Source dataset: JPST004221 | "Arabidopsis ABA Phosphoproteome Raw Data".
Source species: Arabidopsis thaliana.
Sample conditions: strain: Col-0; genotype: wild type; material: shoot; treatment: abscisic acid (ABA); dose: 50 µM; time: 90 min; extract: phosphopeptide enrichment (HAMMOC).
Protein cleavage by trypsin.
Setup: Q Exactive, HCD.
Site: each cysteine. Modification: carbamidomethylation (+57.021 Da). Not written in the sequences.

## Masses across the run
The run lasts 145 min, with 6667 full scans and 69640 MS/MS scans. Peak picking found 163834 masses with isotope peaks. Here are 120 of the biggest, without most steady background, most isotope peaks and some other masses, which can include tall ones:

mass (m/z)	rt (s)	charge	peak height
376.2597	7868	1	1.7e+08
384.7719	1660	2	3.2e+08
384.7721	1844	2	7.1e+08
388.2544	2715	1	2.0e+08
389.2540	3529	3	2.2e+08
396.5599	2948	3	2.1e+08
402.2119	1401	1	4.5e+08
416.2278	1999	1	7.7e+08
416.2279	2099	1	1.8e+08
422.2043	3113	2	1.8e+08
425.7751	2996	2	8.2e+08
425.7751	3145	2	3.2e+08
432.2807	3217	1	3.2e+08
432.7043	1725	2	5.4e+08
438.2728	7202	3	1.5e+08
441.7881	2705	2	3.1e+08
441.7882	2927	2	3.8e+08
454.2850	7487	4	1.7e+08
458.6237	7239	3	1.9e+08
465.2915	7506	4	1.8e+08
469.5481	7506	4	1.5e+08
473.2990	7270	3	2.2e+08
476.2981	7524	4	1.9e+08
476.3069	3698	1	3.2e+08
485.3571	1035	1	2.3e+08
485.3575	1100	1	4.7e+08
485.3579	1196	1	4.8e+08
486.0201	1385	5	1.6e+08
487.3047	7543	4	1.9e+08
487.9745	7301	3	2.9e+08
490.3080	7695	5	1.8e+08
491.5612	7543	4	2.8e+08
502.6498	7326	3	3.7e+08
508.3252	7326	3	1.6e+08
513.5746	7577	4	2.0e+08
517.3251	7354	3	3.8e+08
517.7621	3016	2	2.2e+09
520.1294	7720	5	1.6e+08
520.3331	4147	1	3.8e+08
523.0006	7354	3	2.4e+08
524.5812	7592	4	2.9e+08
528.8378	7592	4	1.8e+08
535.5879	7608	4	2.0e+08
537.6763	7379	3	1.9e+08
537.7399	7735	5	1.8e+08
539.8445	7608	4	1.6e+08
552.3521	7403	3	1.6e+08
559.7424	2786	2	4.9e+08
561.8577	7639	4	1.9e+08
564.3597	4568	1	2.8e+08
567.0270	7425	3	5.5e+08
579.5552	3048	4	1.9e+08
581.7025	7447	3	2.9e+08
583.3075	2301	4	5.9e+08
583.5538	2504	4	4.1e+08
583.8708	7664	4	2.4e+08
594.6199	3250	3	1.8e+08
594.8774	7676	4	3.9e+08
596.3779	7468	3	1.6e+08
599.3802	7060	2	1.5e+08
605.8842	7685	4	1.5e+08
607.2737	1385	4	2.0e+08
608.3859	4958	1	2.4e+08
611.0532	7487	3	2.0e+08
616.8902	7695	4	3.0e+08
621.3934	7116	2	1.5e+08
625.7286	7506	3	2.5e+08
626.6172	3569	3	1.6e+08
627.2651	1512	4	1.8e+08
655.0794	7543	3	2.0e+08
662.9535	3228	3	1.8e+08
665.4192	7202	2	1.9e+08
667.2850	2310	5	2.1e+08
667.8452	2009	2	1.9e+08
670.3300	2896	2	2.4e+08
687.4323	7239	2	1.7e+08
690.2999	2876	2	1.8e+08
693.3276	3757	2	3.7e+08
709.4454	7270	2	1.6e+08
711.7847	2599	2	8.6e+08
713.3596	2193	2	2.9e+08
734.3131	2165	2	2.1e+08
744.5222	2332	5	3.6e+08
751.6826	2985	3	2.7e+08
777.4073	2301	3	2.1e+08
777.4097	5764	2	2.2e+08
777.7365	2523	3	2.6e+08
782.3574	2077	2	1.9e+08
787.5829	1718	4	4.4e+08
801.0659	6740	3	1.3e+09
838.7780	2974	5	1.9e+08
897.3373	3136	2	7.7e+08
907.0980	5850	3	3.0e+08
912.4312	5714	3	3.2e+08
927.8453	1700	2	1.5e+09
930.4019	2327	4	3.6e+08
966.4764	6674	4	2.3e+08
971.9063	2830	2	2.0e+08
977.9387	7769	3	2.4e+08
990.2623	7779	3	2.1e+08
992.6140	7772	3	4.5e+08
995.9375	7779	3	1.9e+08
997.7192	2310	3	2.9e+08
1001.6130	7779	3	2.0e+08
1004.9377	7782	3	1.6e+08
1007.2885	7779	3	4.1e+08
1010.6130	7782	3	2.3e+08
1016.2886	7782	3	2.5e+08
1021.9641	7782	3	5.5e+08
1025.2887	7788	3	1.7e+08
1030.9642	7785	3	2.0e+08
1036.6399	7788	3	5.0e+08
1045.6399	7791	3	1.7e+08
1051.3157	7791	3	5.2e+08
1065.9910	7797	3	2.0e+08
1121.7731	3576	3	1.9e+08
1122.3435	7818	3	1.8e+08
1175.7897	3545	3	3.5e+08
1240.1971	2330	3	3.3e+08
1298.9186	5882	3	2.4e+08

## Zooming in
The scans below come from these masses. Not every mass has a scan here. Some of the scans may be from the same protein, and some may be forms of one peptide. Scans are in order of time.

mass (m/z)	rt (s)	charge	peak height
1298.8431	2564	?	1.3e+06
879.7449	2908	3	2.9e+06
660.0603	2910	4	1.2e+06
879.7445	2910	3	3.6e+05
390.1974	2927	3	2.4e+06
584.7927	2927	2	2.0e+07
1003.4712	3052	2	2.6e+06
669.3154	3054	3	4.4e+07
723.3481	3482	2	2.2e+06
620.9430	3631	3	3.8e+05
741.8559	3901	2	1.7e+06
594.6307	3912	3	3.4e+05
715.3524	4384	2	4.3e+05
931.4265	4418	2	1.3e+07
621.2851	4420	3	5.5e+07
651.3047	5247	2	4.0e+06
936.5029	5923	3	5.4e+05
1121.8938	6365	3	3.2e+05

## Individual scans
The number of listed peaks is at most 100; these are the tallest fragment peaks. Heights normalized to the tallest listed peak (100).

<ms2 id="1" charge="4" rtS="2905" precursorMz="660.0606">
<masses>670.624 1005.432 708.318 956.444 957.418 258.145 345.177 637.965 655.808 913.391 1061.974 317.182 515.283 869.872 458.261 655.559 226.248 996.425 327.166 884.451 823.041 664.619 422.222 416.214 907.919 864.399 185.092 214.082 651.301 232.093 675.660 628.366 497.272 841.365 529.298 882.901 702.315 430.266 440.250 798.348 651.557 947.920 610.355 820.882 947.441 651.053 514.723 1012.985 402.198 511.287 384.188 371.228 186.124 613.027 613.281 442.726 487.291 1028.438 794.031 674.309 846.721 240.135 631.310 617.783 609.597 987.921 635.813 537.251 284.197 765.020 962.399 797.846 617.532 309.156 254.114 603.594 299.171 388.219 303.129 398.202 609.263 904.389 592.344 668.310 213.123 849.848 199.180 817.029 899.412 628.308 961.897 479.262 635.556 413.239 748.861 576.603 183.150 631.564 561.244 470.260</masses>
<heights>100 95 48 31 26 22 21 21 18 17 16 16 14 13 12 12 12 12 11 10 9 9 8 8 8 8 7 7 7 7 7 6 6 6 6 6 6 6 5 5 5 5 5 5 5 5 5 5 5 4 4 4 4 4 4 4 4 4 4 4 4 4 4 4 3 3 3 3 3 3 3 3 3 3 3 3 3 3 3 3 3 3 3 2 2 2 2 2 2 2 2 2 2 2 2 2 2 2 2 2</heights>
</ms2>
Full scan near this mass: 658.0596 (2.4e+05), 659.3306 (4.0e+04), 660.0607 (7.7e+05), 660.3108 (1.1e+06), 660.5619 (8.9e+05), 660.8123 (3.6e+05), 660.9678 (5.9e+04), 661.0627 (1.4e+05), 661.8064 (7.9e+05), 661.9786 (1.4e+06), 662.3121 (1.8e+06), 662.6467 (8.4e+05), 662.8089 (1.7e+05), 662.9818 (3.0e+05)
Candidates, best first:
1. VASSGILPSSGSGSDRQS(+79.97)PLHDSTSK: strong, 90%
2. VASSGILPSSGSGS(+79.97)DRQSPLHDSTSK: very weak, 10%
Source protein: Uncharacterized protein (AN1_LOCUS10104, A0A654EZE2)
Fragment ions for the first candidate:
- y19+++, 670.624
- y19++, 1005.432
- y20+++, 708.318
- y19-H3PO4++, 956.444
- b3, 258.145
- b4, 345.177
- precursor-NH3++++, 655.808
- y17++, 913.391
- y20++, 1061.974
- y3-H2O, 317.182
- b6, 515.283
- y16++, 869.872
- precursor-H2O++++, 655.559
- y19-H2O++, 996.425
- b4-H2O, 327.166
- y8, 884.451
- y24+++, 823.041
- y4, 422.222
- y18-H3PO4++, 907.919
- y17-H3PO4++, 864.399
- int. PS, 185.092
- int. SSG-H2O, 214.082
- int. SSG, 232.093
- b7, 628.366
- b6-H2O, 497.272
- y15++, 841.365
- y14++ isotope, 798.348
- b7-H2O, 610.355
- y16-H3PO4++, 820.882
- y20-H3PO4++, 1012.985
- b5, 402.198
- b5-H2O, 384.188
- int. SGIL, 371.228
- y8++, 442.726
- a6, 487.291
- y23+++, 794.031
- y6, 674.309
- y25+++, 846.721
- b3-H2O, 240.135
- y24++++ isotope, 617.783
- y17+++ isotope, 609.597
- y5, 537.251
- int. GIL, 284.197
- y22+++, 765.020
- y14++, 797.846
- y24++++, 617.532
- int. ASSG, 303.129
- y17+++, 609.263
- y17-H2O++, 904.389
- y11++, 668.310
- y14-H3PO4++, 748.861
- y15+++, 561.244

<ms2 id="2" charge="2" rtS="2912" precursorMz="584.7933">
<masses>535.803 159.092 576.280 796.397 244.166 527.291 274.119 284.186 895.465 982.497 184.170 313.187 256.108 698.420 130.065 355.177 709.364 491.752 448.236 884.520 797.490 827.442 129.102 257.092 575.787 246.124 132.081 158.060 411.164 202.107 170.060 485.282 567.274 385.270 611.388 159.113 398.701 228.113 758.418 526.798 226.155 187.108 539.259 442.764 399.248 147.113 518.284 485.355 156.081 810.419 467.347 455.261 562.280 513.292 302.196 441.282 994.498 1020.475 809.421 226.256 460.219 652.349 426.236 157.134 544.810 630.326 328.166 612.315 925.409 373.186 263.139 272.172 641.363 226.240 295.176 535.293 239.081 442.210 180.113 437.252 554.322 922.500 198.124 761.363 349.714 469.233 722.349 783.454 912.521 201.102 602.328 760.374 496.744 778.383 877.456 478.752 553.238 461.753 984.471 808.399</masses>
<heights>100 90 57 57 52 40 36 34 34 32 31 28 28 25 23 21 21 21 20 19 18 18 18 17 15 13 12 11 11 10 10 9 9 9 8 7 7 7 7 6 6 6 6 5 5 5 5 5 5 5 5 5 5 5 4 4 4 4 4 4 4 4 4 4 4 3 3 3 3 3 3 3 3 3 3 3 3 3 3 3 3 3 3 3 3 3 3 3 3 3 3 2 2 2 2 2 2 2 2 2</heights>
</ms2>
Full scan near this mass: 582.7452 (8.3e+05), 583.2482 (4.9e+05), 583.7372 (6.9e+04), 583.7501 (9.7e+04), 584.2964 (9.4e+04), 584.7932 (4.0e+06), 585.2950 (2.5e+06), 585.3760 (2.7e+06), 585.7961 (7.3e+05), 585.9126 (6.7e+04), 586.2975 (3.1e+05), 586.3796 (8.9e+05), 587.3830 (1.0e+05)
Candidates, best first:
1. WSVSGLKS(+79.97)PK: very strong, 99%
Source protein: BTB/POZ domain-containing protein At1g67900 (At1g67900, Q9C9V6)
Fragment ions:
- precursor-H3PO4++, 535.803
- W immonium, 159.092
- precursor-NH3++, 576.280
- y7, 796.397
- y2, 244.166
- b2, 274.119
- y8, 895.465
- y9, 982.497
- y3-H3PO4, 313.187
- b2-H2O, 256.108
- y7-H3PO4, 698.420
- b3-H2O, 355.177
- y6, 709.364
- y9++, 491.752
- y8++, 448.236
- y9-H3PO4, 884.520
- y8-H3PO4, 797.490
- b8-H3PO4, 827.442
- y1-H2O, 129.102
- precursor-H2O++, 575.787
- a2, 246.124
- y3, 411.164
- y6-H3PO4, 611.388
- int. SV-CO, 159.113
- y7++, 398.701
- b7, 758.418
- y2-H2O, 226.155
- int. SV, 187.108
- y4, 539.259
- y9-H3PO4++, 442.764
- y8-H3PO4++, 399.248
- y1, 147.113
- y4-H3PO4, 441.282
- b4, 460.219
- y5, 652.349
- b6, 630.326
- b6-H2O, 612.315
- b8, 925.409
- b3, 373.186
- b4-H2O, 442.210
- y7-H3PO4++, 349.714
- a6, 602.328
- y7-H2O, 778.383
- y8-H2O, 877.456

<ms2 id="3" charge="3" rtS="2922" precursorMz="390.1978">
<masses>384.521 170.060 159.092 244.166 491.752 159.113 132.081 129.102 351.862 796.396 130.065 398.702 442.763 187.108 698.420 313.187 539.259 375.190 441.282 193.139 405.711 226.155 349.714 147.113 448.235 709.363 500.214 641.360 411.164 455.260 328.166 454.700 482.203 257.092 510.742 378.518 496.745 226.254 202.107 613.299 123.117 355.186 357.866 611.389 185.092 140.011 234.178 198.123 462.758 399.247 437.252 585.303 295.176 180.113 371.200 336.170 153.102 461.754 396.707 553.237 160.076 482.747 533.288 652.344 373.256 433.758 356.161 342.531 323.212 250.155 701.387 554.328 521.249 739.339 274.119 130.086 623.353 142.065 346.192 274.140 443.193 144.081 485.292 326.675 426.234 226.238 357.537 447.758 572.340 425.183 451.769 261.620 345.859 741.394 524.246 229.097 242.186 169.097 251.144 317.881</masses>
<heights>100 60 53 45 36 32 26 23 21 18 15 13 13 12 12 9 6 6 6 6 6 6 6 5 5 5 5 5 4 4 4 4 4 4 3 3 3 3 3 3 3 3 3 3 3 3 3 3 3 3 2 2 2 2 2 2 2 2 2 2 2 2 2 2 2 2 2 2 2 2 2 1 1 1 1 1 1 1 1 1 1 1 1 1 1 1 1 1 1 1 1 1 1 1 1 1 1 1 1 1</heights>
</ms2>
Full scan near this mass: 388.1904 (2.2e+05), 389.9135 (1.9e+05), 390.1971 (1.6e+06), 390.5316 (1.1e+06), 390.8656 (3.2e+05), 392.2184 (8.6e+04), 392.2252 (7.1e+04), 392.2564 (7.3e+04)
The same neutral mass as scan 2, in a different charge state and at about the same time. Recurring here: that scan's y3, y4, y5, y6, y7, y7++, y8++ and y9++.
Candidates, best first:
1. WSVSGLKS(+79.97)PK: very strong, 99%
Source protein: BTB/POZ domain-containing protein At1g67900 (At1g67900, Q9C9V6)
Fragment ions:
- precursor-NH3+++, 384.521
- W immonium, 159.092
- y2, 244.166
- y9++, 491.752
- int. SV-CO, 159.113
- y1-H2O, 129.102
- y7, 796.396
- y7++, 398.702
- y9-H3PO4++, 442.763
- int. SV, 187.108
- y7-H3PO4, 698.420
- y3-H3PO4, 313.187
- y4, 539.259
- y4-H3PO4, 441.282
- y2-H2O, 226.155
- y7-H3PO4++, 349.714
- y1, 147.113
- y8++, 448.235
- y6, 709.363
- y3, 411.164
- b8-NH3++, 454.700
- y6++, 355.186
- y6-H3PO4, 611.389
- y8-H3PO4++, 399.247
- b7-NH3++, 371.200
- y9-H2O++, 482.747
- y5, 652.344
- y4-H2O, 521.249
- b2, 274.119
- y1-NH3, 130.086
- int. SVS, 274.140
- y5++, 326.675
- precursor-H3PO4+++, 357.537
- y4-NH3++, 261.620
- b7-NH3, 741.394
- int. LK, 242.186
- int. SV-H2O, 169.097

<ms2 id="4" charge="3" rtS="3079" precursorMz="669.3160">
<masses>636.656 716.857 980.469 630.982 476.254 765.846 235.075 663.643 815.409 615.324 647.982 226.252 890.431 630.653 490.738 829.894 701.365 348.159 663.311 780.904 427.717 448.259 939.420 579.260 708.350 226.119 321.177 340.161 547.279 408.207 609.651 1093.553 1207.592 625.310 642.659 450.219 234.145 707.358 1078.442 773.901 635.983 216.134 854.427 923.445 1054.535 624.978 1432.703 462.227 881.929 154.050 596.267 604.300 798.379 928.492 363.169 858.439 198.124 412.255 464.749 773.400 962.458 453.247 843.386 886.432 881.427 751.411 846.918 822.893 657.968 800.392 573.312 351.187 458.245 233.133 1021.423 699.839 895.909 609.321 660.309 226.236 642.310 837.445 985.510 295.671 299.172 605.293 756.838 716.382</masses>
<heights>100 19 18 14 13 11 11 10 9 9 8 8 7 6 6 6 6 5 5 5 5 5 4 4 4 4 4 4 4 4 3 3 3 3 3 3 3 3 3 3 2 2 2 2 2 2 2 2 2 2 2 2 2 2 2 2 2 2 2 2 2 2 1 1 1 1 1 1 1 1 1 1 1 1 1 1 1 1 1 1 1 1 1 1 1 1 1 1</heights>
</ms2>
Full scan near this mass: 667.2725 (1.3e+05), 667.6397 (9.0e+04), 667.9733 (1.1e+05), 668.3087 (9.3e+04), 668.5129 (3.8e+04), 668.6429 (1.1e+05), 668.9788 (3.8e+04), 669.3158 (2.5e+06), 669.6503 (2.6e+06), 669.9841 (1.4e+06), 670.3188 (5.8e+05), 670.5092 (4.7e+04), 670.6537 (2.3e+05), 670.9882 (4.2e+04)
Candidates, best first:
1. KSM(+15.99)IPQNLGS(+79.97)FKEESSK: very strong, 99%
Source protein: Patellin-3 (PATL3, Q56Z59)
Fragment ions:
- precursor-H3PO4+++, 636.656
- y13-H3PO4++, 716.857
- y9-H3PO4, 980.469
- b4, 476.254
- y13++, 765.846
- int. SM(+15.99), 235.075
- precursor-NH3+++, 663.643
- b7, 815.409
- precursor-CH4SO+++, 647.982
- y16-H3PO4++, 890.431
- y9-H3PO4++, 490.738
- b6, 701.365
- int. SM(+15.99)I, 348.159
- precursor-H2O+++, 663.311
- y7++, 427.717
- a4, 448.259
- y16++, 939.420
- y5, 579.260
- int. PQ, 226.119
- y3, 321.177
- int. PQN, 340.161
- y10-H3PO4++, 547.279
- b7++, 408.207
- y10-H3PO4, 1093.553
- y11-H3PO4, 1207.592
- y4, 450.219
- y2, 234.145
- y6, 707.358
- y9, 1078.442
- y14-H3PO4++ isotope, 773.901
- b2, 216.134
- y7, 854.427
- y8-H3PO4, 923.445
- b10-H3PO4, 1054.535
- y13-H3PO4, 1432.703
- y8-H3PO4++, 462.227
- b16-H3PO4++ isotope, 881.929
- y10++, 596.267
- y11-H3PO4++, 604.300
- b7-NH3, 798.379
- b8, 928.492
- b3, 363.169
- b2-H2O, 198.124
- b4-CH4SO, 412.255
- b8++, 464.749
- y14-H3PO4++, 773.400
- int. IPQN, 453.247
- b14++, 843.386
- b16-H3PO4++, 881.427
- b7-CH4SO, 751.411
- y15-H3PO4++, 846.918
- b5, 573.312
- b6++, 351.187
- b4-H2O, 458.245
- y8, 1021.423
- y15++, 895.909
- b9, 985.510
- b3-CH4SO, 299.172
- y13-H2O++, 756.838

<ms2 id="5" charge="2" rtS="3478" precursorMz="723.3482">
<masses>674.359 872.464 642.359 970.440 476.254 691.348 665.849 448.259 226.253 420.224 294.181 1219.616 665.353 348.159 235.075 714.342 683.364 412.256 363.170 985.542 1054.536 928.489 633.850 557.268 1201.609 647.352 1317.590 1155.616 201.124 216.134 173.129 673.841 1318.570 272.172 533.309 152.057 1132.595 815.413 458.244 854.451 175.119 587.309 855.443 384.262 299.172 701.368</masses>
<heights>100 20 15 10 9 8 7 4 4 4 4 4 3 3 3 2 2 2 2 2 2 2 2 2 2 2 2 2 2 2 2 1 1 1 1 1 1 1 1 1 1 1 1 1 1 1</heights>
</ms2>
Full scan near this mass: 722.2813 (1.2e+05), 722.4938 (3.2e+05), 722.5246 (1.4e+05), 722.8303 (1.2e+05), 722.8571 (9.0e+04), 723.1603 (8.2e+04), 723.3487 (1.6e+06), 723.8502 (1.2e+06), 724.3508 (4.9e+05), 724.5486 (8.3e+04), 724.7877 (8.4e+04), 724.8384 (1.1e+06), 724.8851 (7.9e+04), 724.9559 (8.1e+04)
Compared with scan 4, the neutral mass is about 560.24 Da lighter. Recurring here: scan 4's b2, b3, b4, b6, b7 and b8. Moved by the same mass: that scan's y7 to 294.181 (y2 here).
Candidates, best first:
1. KSM(+15.99)IPQNLGS(+79.97)FK: very strong, 99%
Source protein: Patellin-3 (PATL3, Q56Z59)
Fragment ions:
- precursor-H3PO4++, 674.359
- y8-H3PO4, 872.464
- y8, 970.440
- b4, 476.254
- precursor-CH4SO++, 691.348
- a4, 448.259
- y4-H3PO4, 420.224
- y2, 294.181
- y11-H3PO4, 1219.616
- int. SM(+15.99)I, 348.159
- int. SM(+15.99), 235.075
- precursor-H2O++, 714.342
- b4-CH4SO, 412.256
- b3, 363.170
- y9-H3PO4, 985.542
- b10-H3PO4, 1054.536
- b8, 928.489
- b11-H3PO4, 1201.609
- y6-H3PO4, 647.352
- y11, 1317.590
- b2, 216.134
- y5-H3PO4, 533.309
- b7, 815.413
- b4-H2O, 458.244
- b3-CH4SO, 299.172
- b6, 701.368

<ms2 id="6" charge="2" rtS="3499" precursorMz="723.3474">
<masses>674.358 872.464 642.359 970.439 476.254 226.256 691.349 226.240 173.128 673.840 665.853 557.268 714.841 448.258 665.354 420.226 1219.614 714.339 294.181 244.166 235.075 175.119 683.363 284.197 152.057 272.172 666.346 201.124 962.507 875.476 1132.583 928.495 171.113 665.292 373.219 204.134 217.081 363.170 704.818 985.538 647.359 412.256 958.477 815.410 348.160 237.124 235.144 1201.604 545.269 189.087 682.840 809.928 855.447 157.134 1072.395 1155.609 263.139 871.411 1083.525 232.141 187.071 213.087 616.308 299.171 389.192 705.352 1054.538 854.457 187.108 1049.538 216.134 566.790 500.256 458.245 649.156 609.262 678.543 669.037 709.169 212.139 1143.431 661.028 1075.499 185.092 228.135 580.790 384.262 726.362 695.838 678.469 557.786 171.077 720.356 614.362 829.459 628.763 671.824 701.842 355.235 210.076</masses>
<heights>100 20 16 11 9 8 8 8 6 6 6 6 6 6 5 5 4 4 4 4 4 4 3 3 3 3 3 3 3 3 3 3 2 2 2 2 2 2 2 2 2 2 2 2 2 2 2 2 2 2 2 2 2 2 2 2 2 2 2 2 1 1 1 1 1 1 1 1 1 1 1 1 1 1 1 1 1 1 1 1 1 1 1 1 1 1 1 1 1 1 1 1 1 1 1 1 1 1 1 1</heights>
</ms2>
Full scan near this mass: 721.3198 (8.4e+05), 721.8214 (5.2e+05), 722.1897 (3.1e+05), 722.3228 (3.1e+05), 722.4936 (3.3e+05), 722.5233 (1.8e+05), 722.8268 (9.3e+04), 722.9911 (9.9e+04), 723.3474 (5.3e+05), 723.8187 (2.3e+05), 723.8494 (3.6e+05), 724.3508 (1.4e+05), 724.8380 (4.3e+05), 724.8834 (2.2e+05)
Same precursor as scan 5 and at about the same time. Recurring here: that scan's b2, b3, b4, b7, b8, y2 and y8.
Candidates, best first:
1. KSM(+15.99)IPQNLGS(+79.97)FK: very strong, 99%
Source protein: Patellin-3 (PATL3, Q56Z59)
Fragment ions:
- precursor-H3PO4++, 674.358
- y8-H3PO4, 872.464
- y8, 970.439
- b4, 476.254
- precursor-CH4SO++, 691.349
- precursor-NH3++, 714.841
- a4, 448.258
- y4-H3PO4, 420.226
- y11-H3PO4, 1219.614
- precursor-H2O++, 714.339
- y2, 294.181
- int. SM(+15.99), 235.075
- y10-H3PO4, 1132.583
- b8, 928.495
- int. LG, 171.113
- b3, 363.170
- b4-CH4SO, 412.256
- b7, 815.410
- int. SM(+15.99)I, 348.160
- b11-H3PO4, 1201.604
- y9, 1083.525
- b3-CH4SO, 299.171
- b10-H3PO4, 1054.538
- b2, 216.134
- y10-H3PO4++, 566.790
- b4-H2O, 458.245
- int. NL, 228.135

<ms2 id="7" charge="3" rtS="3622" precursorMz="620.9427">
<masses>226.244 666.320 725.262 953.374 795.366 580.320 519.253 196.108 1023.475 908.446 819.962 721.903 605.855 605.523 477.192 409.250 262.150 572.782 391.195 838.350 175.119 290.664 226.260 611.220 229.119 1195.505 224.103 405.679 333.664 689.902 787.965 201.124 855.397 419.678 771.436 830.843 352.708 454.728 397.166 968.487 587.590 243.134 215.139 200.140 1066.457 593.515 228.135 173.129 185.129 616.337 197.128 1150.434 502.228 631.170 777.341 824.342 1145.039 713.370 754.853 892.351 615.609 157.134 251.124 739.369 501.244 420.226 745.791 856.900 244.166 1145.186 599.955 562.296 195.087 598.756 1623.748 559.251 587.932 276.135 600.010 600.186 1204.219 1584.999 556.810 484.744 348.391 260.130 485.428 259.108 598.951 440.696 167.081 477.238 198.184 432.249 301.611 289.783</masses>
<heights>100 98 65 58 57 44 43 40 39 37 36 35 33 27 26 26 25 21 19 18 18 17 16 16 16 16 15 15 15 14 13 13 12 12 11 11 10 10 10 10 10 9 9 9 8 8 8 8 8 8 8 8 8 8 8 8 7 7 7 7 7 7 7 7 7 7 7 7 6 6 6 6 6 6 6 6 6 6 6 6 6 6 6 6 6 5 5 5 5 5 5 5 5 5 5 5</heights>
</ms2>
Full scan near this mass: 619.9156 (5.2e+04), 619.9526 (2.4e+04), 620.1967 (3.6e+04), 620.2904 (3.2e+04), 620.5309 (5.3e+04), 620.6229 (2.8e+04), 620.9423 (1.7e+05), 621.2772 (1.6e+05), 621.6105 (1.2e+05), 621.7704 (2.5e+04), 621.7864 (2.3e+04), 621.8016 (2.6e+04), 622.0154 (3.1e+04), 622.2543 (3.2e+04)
Candidates, best first:
1. SRS(+79.97)AENIDLEFQESR: weak, 55%
2. S(+79.97)RSAENIDLEFQESR: weak, 45%
Source protein: BTB/POZ domain-containing protein At1g67900 (At1g67900, Q9C9V6)
Fragment ions for the first candidate:
- y5, 666.320
- b6, 725.262
- b8, 953.374
- y6, 795.366
- y4, 519.253
- y8, 1023.475
- y7, 908.446
- b8++, 477.192
- y2, 262.150
- y3, 391.195
- b7, 838.350
- y1, 175.119
- b5, 611.220
- int. ID, 229.119
- b10, 1195.505
- y5++, 333.664
- int. ID-CO, 201.124
- b8-H3PO4, 855.397
- b7++, 419.678
- y7++, 454.728
- b9-H3PO4, 968.487
- int. LE, 243.134
- int. LE-CO, 215.139
- int. NI-CO, 200.140
- b9, 1066.457
- int. NI, 228.135
- y4-NH3, 502.228
- y4-H2O++, 251.124
- y4-H2O, 501.244
- int. FQ, 276.135
- b9-H3PO4++, 484.744
- y4++, 260.130

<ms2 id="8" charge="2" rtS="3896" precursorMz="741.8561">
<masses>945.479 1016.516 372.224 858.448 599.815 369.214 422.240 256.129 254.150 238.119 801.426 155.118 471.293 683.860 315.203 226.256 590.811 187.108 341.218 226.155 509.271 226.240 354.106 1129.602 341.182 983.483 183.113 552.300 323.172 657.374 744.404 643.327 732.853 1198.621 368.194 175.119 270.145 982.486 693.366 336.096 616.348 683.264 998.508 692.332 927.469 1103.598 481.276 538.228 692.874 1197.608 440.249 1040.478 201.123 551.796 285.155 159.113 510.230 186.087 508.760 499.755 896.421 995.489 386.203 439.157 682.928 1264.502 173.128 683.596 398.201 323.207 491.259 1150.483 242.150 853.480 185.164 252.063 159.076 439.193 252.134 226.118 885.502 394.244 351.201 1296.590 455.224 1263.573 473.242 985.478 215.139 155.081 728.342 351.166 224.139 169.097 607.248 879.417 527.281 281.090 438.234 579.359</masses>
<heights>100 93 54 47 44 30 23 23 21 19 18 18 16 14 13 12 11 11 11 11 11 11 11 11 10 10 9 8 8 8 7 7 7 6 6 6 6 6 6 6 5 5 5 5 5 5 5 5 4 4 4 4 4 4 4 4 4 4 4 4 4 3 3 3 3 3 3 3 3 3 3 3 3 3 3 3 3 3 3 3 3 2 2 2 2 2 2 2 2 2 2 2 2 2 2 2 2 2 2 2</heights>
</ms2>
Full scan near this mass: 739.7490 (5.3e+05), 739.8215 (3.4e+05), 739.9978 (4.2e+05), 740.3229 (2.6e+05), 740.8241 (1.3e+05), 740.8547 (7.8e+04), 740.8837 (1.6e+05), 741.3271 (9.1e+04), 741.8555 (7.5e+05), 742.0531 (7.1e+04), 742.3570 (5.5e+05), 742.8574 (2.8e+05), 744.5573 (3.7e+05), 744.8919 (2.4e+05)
Candidates, best first:
1. VSS(+79.97)IASGGSWVGPAK: very strong, 99%
Source protein: Uncharacterized protein (AN1_LOCUS10104, A0A654EZE2)
Fragment ions:
- y10, 945.479
- y11, 1016.516
- y4, 372.224
- y9, 858.448
- y13-H3PO4++, 599.815
- b4-H3PO4, 369.214
- b3-H3PO4, 256.129
- int. VGP, 254.150
- y8, 801.426
- y5, 471.293
- y3, 315.203
- b2, 187.108
- b3, 354.106
- y12, 1129.602
- y6, 657.374
- y7, 744.404
- y14-H3PO4++, 643.327
- precursor-H2O++, 732.853
- y13-H3PO4, 1198.621
- b3-H2O, 336.096
- y11-H2O, 998.508
- y10-H2O, 927.469
- b5, 538.228
- b5-H3PO4, 440.249
- y2-NH3, 201.123
- a2, 159.113
- a5, 510.230
- y11++, 508.760
- y11-H2O++, 499.755
- int. SS(+79.97)IA, 439.157
- int. AS, 159.076
- int. GPA, 226.118
- y13, 1296.590
- y10++, 473.242
- int. GP, 155.081
- b2-H2O, 169.097
- b6-H2O, 607.248
- b6-H3PO4, 527.281
- int. S(+79.97)I, 281.090

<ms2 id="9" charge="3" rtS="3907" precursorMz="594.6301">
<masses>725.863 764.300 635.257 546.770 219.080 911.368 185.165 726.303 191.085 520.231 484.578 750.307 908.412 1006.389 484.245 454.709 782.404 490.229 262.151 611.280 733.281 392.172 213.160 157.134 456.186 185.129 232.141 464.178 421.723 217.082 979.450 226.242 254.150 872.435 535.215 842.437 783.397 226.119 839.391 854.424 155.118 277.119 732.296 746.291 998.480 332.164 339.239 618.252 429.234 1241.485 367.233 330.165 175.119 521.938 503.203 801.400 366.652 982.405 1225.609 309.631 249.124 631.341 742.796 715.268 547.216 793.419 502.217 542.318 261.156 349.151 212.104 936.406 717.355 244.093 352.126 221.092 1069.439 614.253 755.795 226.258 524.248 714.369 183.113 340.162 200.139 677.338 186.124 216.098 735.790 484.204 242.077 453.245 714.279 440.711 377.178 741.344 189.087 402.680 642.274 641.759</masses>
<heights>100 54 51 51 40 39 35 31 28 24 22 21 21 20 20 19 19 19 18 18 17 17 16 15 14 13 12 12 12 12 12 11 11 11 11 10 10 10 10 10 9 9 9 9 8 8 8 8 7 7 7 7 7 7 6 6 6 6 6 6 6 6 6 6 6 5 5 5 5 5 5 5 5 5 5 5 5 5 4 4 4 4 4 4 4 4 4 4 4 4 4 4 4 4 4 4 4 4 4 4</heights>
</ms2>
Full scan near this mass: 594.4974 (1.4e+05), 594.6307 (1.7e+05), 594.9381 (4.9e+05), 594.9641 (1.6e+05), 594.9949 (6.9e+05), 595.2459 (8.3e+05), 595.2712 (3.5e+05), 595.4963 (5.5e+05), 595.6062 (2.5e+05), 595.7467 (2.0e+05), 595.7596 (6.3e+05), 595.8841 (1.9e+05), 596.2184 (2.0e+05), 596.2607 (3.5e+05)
Candidates, best first:
1. SMIPQNLGSFKEESSK: strong, 90%
Source protein: Patellin-3 (PATL3, Q56Z59)
Fragment ions:
- y13++, 725.863
- b2, 219.080
- a2, 191.085
- y13+++ isotope, 484.578
- y13+++, 484.245
- y14++, 782.404
- y7, 854.424
- y9, 998.480
- b3, 332.164
- y14+++, 521.938
- y11, 1225.609
- y13-NH3++, 717.355
- y12++, 677.338
Probably co-isolated: VISELGDSAFEDQCGR [z=3] - y1 175.119, b2 213.160, y2 232.141, y3 392.172, b4 429.234, y4 520.231, b5 542.318, y5 635.257, b7 714.369, y6 764.300, b8 801.400, b9 872.435, y7 911.368, y8 982.405, y9 1069.439, y11 1241.485

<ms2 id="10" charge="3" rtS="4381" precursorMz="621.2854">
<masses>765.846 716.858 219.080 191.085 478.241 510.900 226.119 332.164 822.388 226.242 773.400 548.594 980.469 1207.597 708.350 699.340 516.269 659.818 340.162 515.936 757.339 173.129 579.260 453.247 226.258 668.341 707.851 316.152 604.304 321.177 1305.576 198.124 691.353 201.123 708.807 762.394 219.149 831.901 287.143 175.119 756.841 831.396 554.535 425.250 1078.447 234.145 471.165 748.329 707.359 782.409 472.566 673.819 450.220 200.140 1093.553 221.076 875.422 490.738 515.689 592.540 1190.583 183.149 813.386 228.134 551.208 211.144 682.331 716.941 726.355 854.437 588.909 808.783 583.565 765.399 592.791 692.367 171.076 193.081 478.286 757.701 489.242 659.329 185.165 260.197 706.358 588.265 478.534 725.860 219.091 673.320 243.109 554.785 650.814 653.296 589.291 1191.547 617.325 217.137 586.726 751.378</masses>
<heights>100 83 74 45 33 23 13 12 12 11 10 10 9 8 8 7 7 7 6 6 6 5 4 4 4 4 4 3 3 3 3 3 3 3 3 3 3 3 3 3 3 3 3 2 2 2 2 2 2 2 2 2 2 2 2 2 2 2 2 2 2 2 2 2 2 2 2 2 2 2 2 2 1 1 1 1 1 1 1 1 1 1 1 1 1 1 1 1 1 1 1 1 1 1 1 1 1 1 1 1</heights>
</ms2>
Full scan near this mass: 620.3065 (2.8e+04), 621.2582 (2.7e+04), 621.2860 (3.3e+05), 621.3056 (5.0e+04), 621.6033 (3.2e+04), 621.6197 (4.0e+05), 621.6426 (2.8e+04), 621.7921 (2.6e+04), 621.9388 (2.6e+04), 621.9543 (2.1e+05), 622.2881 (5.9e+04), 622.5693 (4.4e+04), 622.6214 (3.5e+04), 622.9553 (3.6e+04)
Compared with scan 9, this peptide measures about 79.97 Da heavier. Recurring here: scan 9's b2, b3 and y7. Moved by the same mass, divided by the ion's charge: scan 9's y9 to 1078.447, y11 to 1305.576, y13++ to 765.846, y13+++ to 510.900, y14++ to 822.388.
Candidates, best first:
1. SMIPQNLGS(+79.97)FKEESSK: very strong, 99%
Source protein: Patellin-3 (PATL3, Q56Z59)
Fragment ions:
- y13++, 765.846
- y13-H3PO4++, 716.858
- b2, 219.080
- a2, 191.085
- y13+++, 510.900
- int. PQ, 226.119
- b3, 332.164
- y14++, 822.388
- y14-H3PO4++, 773.400
- y14+++, 548.594
- y9-H3PO4, 980.469
- y11-H3PO4, 1207.597
- int. PQN, 340.162
- y13-NH3++, 757.339
- y5, 579.260
- int. IPQN, 453.247
- y11-H3PO4++, 604.304
- y3, 321.177
- y11, 1305.576
- int. PQ-CO, 198.124
- y12-NH3++, 708.807
- y13-H2O++, 756.841
- y9, 1078.447
- y2, 234.145
- y6, 707.359
- y4, 450.220
- int. NL-CO, 200.140
- y10-H3PO4, 1093.553
- y9-H3PO4++, 490.738
- int. IP-CO, 183.149
- y14-H2O++, 813.386
- int. NL, 228.134
- int. IP, 211.144
- y7, 854.437
- int. QN, 243.109
- y11++, 653.296

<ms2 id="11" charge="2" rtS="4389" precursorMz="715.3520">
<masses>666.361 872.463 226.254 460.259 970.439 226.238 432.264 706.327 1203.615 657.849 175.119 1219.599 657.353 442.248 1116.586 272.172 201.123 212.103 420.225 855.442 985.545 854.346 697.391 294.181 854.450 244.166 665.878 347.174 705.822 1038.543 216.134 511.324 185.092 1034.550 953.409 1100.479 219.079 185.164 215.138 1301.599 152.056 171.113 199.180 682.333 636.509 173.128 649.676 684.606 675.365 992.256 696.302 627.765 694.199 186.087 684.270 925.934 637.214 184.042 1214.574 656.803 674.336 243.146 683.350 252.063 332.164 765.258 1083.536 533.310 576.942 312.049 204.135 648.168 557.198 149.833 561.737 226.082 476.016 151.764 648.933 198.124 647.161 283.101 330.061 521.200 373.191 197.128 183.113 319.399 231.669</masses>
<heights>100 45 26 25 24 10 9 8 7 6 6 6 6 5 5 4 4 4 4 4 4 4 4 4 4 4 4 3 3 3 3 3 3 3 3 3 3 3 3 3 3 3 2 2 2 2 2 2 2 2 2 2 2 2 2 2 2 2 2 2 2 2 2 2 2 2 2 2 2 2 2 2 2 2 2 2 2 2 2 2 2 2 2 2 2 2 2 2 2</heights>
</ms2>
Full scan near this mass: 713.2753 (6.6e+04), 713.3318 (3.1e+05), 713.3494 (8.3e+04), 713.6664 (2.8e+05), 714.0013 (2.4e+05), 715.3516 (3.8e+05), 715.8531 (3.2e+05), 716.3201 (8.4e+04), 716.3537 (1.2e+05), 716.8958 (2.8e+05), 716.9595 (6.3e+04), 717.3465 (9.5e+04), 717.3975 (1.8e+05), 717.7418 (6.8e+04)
Compared with scan 6, the neutral mass is about 15.99 Da lighter. Recurring here: that scan's b2, y2 and y8. Shifted by that mass: that scan's b3 to 347.174, b4 to 460.259.
Candidates, best first:
1. KSMIPQNLGS(+79.97)FK: very strong, 99%
Source protein: Patellin-3 (PATL3, Q56Z59)
Fragment ions:
- precursor-H3PO4++, 666.361
- y8-H3PO4, 872.463
- b4, 460.259
- y8, 970.439
- a4, 432.264
- y11-H3PO4, 1203.615
- b4-H2O, 442.248
- y10-H3PO4, 1116.586
- y4-H3PO4, 420.225
- y9-H3PO4, 985.545
- y2, 294.181
- b3, 347.174
- b10-H3PO4, 1038.543
- b2, 216.134
- y8-NH3, 953.409
- int. SM, 219.079
- y11, 1301.599
- int. LG, 171.113
- y10, 1214.574
- int. SMI, 332.164
- y5-H3PO4, 533.310
- b2-H2O, 198.124

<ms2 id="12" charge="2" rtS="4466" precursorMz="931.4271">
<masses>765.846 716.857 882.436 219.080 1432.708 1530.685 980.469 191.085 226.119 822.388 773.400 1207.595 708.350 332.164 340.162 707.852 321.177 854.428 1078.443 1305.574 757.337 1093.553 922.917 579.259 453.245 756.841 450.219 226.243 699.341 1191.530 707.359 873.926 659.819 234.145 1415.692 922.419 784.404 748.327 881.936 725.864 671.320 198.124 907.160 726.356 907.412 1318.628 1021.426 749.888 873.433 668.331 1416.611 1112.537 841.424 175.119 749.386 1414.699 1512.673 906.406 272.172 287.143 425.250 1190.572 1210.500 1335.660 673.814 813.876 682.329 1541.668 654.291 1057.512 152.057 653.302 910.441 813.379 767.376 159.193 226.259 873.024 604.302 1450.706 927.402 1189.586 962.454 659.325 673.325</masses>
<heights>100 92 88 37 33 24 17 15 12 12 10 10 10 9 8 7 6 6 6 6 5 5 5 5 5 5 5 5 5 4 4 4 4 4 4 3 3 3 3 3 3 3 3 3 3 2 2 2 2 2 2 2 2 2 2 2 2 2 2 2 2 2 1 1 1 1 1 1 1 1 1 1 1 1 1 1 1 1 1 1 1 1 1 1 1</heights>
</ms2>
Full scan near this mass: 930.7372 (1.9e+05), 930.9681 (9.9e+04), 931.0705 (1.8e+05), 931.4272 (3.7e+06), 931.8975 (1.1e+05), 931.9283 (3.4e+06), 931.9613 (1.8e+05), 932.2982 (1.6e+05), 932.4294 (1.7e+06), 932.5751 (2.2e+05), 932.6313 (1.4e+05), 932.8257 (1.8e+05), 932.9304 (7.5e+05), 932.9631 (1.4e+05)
The same neutral mass as scan 10, in a different charge state. Recurring here: that scan's y4, y5, y6, y7, y9, y11, y13++ and y14++.
Candidates, best first:
1. SMIPQNLGS(+79.97)FKEESSK: very strong, 99%
Source protein: Patellin-3 (PATL3, Q56Z59)
Fragment ions:
- y13++, 765.846
- y13-H3PO4++, 716.857
- precursor-H3PO4++, 882.436
- b2, 219.080
- y13-H3PO4, 1432.708
- y13, 1530.685
- y9-H3PO4, 980.469
- a2, 191.085
- int. PQ, 226.119
- y14++, 822.388
- y14-H3PO4++, 773.400
- y11-H3PO4, 1207.595
- b3, 332.164
- int. PQN, 340.162
- y3, 321.177
- y7, 854.428
- y9, 1078.443
- y11, 1305.574
- y13-NH3++, 757.337
- y10-H3PO4, 1093.553
- precursor-NH3++, 922.917
- y5, 579.259
- int. IPQN, 453.245
- y13-H2O++, 756.841
- y4, 450.219
- y10, 1191.530
- y6, 707.359
- y2, 234.145
- precursor-H2O++, 922.419
- b7, 784.404
- b6, 671.320
- int. PQ-CO, 198.124
- y8, 1021.426
- y12-H3PO4++, 668.331
- y12-NH3, 1416.611
- b8, 841.424
- y13-H2O, 1512.673
- y12-H3PO4, 1335.660
- y14-NH3++, 813.876
- b13, 1541.668
- b6-NH3, 654.291
- b10-H3PO4, 1057.512
- b9-H3PO4, 910.441
- y14-H2O++, 813.379
- b7-NH3, 767.376
- y11-H3PO4++, 604.302

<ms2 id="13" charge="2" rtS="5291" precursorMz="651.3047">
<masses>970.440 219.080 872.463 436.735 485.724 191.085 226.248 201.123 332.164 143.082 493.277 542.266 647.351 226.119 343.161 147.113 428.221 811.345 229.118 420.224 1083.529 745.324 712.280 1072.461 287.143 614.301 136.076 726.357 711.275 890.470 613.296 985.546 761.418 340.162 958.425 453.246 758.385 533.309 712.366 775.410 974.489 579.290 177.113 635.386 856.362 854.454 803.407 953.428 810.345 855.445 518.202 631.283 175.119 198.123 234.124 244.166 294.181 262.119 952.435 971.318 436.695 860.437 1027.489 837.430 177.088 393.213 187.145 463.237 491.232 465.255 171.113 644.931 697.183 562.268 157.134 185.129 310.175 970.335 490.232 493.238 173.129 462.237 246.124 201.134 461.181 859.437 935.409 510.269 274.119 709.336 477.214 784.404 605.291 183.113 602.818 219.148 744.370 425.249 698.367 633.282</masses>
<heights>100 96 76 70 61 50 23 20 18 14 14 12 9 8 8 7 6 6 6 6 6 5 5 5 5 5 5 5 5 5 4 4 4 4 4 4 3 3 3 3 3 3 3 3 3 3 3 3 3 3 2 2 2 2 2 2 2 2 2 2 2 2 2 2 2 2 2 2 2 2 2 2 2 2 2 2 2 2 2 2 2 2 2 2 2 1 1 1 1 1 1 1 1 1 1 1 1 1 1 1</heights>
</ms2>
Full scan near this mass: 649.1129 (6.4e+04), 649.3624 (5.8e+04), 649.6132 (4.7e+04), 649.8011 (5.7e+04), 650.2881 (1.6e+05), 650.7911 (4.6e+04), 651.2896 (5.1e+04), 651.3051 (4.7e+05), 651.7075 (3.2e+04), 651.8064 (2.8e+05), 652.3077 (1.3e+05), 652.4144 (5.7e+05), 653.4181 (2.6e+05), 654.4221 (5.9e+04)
Relative to scan 11, this peptide measures about 128.09 Da lighter. The peaks in common include scan 11's y2 and y8. Moved by the same mass: scan 11's b3 to 219.080 (b2 here), b4 to 332.164 (b3 here).
Candidates, best first:
1. SMIPQNLGS(+79.97)FK: very strong, 99%
Source protein: Patellin-3 (PATL3, Q56Z59)
Fragment ions:
- y8, 970.440
- b2, 219.080
- y8-H3PO4, 872.463
- y8-H3PO4++, 436.735
- y8++, 485.724
- a2, 191.085
- b3, 332.164
- y9-H3PO4++, 493.277
- y9++, 542.266
- y6-H3PO4, 647.351
- int. PQ, 226.119
- y1, 147.113
- y4-H3PO4, 420.224
- y9, 1083.529
- y6, 745.324
- y9-H3PO4, 985.546
- int. PQN, 340.162
- int. IPQN, 453.246
- y5-H3PO4, 533.309
- y7-H3PO4, 775.410
- y7-NH3, 856.362
- y4, 518.202
- y5, 631.283
- int. PQ-CO, 198.123
- y2, 294.181
- y8-H2O, 952.435
- int. LG, 171.113
- y3, 461.181
- int. PQNLG, 510.269
- y8-NH3++, 477.214
- b7, 784.404

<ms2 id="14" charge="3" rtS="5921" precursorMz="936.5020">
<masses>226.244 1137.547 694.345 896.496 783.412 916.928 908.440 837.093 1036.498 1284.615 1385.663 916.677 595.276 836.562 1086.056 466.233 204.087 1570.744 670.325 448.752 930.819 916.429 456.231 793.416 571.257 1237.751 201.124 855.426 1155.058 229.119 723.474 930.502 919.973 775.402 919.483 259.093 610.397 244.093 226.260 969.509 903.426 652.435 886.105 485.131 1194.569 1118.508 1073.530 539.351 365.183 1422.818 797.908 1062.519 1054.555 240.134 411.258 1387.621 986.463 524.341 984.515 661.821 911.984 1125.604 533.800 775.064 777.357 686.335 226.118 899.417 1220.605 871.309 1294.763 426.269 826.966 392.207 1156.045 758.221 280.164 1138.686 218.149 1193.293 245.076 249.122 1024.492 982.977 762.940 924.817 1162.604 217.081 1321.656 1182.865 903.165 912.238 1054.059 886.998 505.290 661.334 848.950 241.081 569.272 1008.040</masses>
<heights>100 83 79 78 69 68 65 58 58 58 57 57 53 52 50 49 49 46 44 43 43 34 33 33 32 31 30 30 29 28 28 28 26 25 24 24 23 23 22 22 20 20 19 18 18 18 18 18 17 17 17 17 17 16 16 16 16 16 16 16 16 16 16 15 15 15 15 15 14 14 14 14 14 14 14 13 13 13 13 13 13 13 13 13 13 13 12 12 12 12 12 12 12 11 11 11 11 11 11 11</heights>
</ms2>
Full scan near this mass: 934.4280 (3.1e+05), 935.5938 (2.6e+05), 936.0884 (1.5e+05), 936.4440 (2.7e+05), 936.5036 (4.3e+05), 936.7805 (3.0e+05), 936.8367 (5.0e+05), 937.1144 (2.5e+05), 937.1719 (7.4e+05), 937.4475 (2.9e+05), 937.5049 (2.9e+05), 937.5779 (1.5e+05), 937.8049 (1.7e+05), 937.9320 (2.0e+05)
Candidates, best first:
1. AIKPTVLIGTSGVGQTFTQDVVETM(+15.99)AK: very strong, 99%
Source protein: NADP-dependent malic enzyme 4, chloroplastic (NADP-ME4, Q9CA83)
Fragment ions:
- y10, 1137.547
- y6, 694.345
- y8, 908.440
- y9, 1036.498
- y11, 1284.615
- y12, 1385.663
- y5, 595.276
- b8, 836.562
- y4, 466.233
- y14, 1570.744
- precursor-NH3+++, 930.819
- y7, 793.416
- b13, 1237.751
- y2-NH3, 201.124
- b7, 723.474
- precursor-H2O+++, 930.502
- y7-H2O, 775.402
- b6, 610.397
- y3, 365.183
- b15, 1422.818
- int. PTVL, 411.258
- y19++, 986.463
- int. PTVLI, 524.341
- y14-NH3++, 777.357
- b14, 1294.763
- int. KPTV, 426.269
- b17-H2O++, 826.966
- b12, 1138.686
- y2, 218.149
- y12-CH4SO, 1321.656
- y10++, 569.272
- b20++, 1008.040

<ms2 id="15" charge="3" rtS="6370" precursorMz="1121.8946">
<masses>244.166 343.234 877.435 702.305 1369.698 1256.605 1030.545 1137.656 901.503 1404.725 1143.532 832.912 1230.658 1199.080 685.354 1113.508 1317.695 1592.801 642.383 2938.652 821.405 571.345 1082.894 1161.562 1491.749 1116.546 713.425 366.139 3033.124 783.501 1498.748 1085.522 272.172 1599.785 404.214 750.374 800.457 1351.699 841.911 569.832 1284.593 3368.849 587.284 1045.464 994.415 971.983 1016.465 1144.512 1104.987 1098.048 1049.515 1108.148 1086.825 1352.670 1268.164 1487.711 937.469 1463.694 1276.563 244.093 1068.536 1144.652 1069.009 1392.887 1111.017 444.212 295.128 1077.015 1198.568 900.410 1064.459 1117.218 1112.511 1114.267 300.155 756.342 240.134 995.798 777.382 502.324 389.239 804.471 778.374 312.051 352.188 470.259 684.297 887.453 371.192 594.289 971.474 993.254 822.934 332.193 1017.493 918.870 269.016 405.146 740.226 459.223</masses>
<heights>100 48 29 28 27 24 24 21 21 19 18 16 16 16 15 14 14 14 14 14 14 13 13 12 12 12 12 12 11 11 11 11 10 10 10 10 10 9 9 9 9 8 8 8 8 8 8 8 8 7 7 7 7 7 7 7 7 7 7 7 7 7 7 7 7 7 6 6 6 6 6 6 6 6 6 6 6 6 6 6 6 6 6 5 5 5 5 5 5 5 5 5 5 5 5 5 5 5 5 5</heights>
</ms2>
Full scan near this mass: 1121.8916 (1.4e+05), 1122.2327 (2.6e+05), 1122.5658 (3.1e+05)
Candidates, best first:
1. SLGSNQDPTGSVLIETTATSSSSLETSAADIVPK: very strong, 99%
Source protein: NADP-dependent malic enzyme 4, chloroplastic (NADP-ME4, Q9CA83)
Fragment ions:
- y2, 244.166
- y3, 343.234
- b7, 702.305
- b14, 1369.698
- b13, 1256.605
- y10, 1030.545
- y9, 901.503
- y14, 1404.725
- b12, 1143.532
- y12, 1230.658
- y13, 1317.695
- y16, 1592.801
- y6, 642.383
- y5, 571.345
- y15, 1491.749
- y7, 713.425
- b15, 1498.748
- b16, 1599.785
- y8, 800.457
- b14-H2O, 1351.699
- b6, 587.284
- b14-NH3, 1352.670
- int. QD, 244.093
- b9, 900.410
- int. ADI, 300.155
- b3-H2O, 240.134
- b7-H2O, 684.297
- int. AADI, 371.192
- b5, 459.223

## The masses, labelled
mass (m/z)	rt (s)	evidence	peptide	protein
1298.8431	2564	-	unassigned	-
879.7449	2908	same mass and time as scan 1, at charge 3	VASSGILPSSGSGSDRQS(+79.97)PLHDSTSK (site uncertain)	Uncharacterized protein (A0A654EZE2)
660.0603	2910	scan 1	VASSGILPSSGSGSDRQS(+79.97)PLHDSTSK (site uncertain)	Uncharacterized protein (A0A654EZE2)
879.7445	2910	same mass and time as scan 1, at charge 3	VASSGILPSSGSGSDRQS(+79.97)PLHDSTSK (site uncertain)	Uncharacterized protein (A0A654EZE2)
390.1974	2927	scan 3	WSVSGLKS(+79.97)PK	At1g67900
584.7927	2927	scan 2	WSVSGLKS(+79.97)PK	At1g67900
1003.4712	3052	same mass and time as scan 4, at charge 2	KSM(+15.99)IPQNLGS(+79.97)FKEESSK	PATL3
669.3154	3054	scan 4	KSM(+15.99)IPQNLGS(+79.97)FKEESSK	PATL3
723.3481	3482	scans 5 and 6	KSM(+15.99)IPQNLGS(+79.97)FK	PATL3
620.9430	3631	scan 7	SRS(+79.97)AENIDLEFQESR (site uncertain)	At1g67900
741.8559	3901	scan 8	VSS(+79.97)IASGGSWVGPAK	Uncharacterized protein (A0A654EZE2)
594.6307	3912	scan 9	SMIPQNLGSFKEESSK	PATL3
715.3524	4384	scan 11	KSMIPQNLGS(+79.97)FK	PATL3
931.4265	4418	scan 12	SMIPQNLGS(+79.97)FKEESSK	PATL3
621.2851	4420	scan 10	SMIPQNLGS(+79.97)FKEESSK	PATL3
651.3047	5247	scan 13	SMIPQNLGS(+79.97)FK	PATL3
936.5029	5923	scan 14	AIKPTVLIGTSGVGQTFTQDVVETM(+15.99)AK	NADP-ME4
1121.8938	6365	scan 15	SLGSNQDPTGSVLIETTATSSSSLETSAADIVPK	NADP-ME4

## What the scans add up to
- Scans 1 and 8: 2 peptides of Uncharacterized protein (AN1_LOCUS10104, A0A654EZE2). These scans cover residues 280-294 and 505-530 of its 976 residues.
- Scans 2, 3 and 7: 2 peptides of BTB/POZ domain-containing protein At1g67900 (At1g67900, Q9C9V6). These scans cover residues 382-396 and 560-569 of its 631 residues.
- Scans 4, 5, 6, 9, 10, 11, 12 and 13: 4 peptides of Patellin-3 (PATL3, Q56Z59). These scans cover residues 99-115 of its 490 residues.
- Scans 14 and 15: 2 peptides of NADP-dependent malic enzyme 4, chloroplastic (NADP-ME4, Q9CA83). These scans cover residues 42-75 and 464-490 of its 646 residues.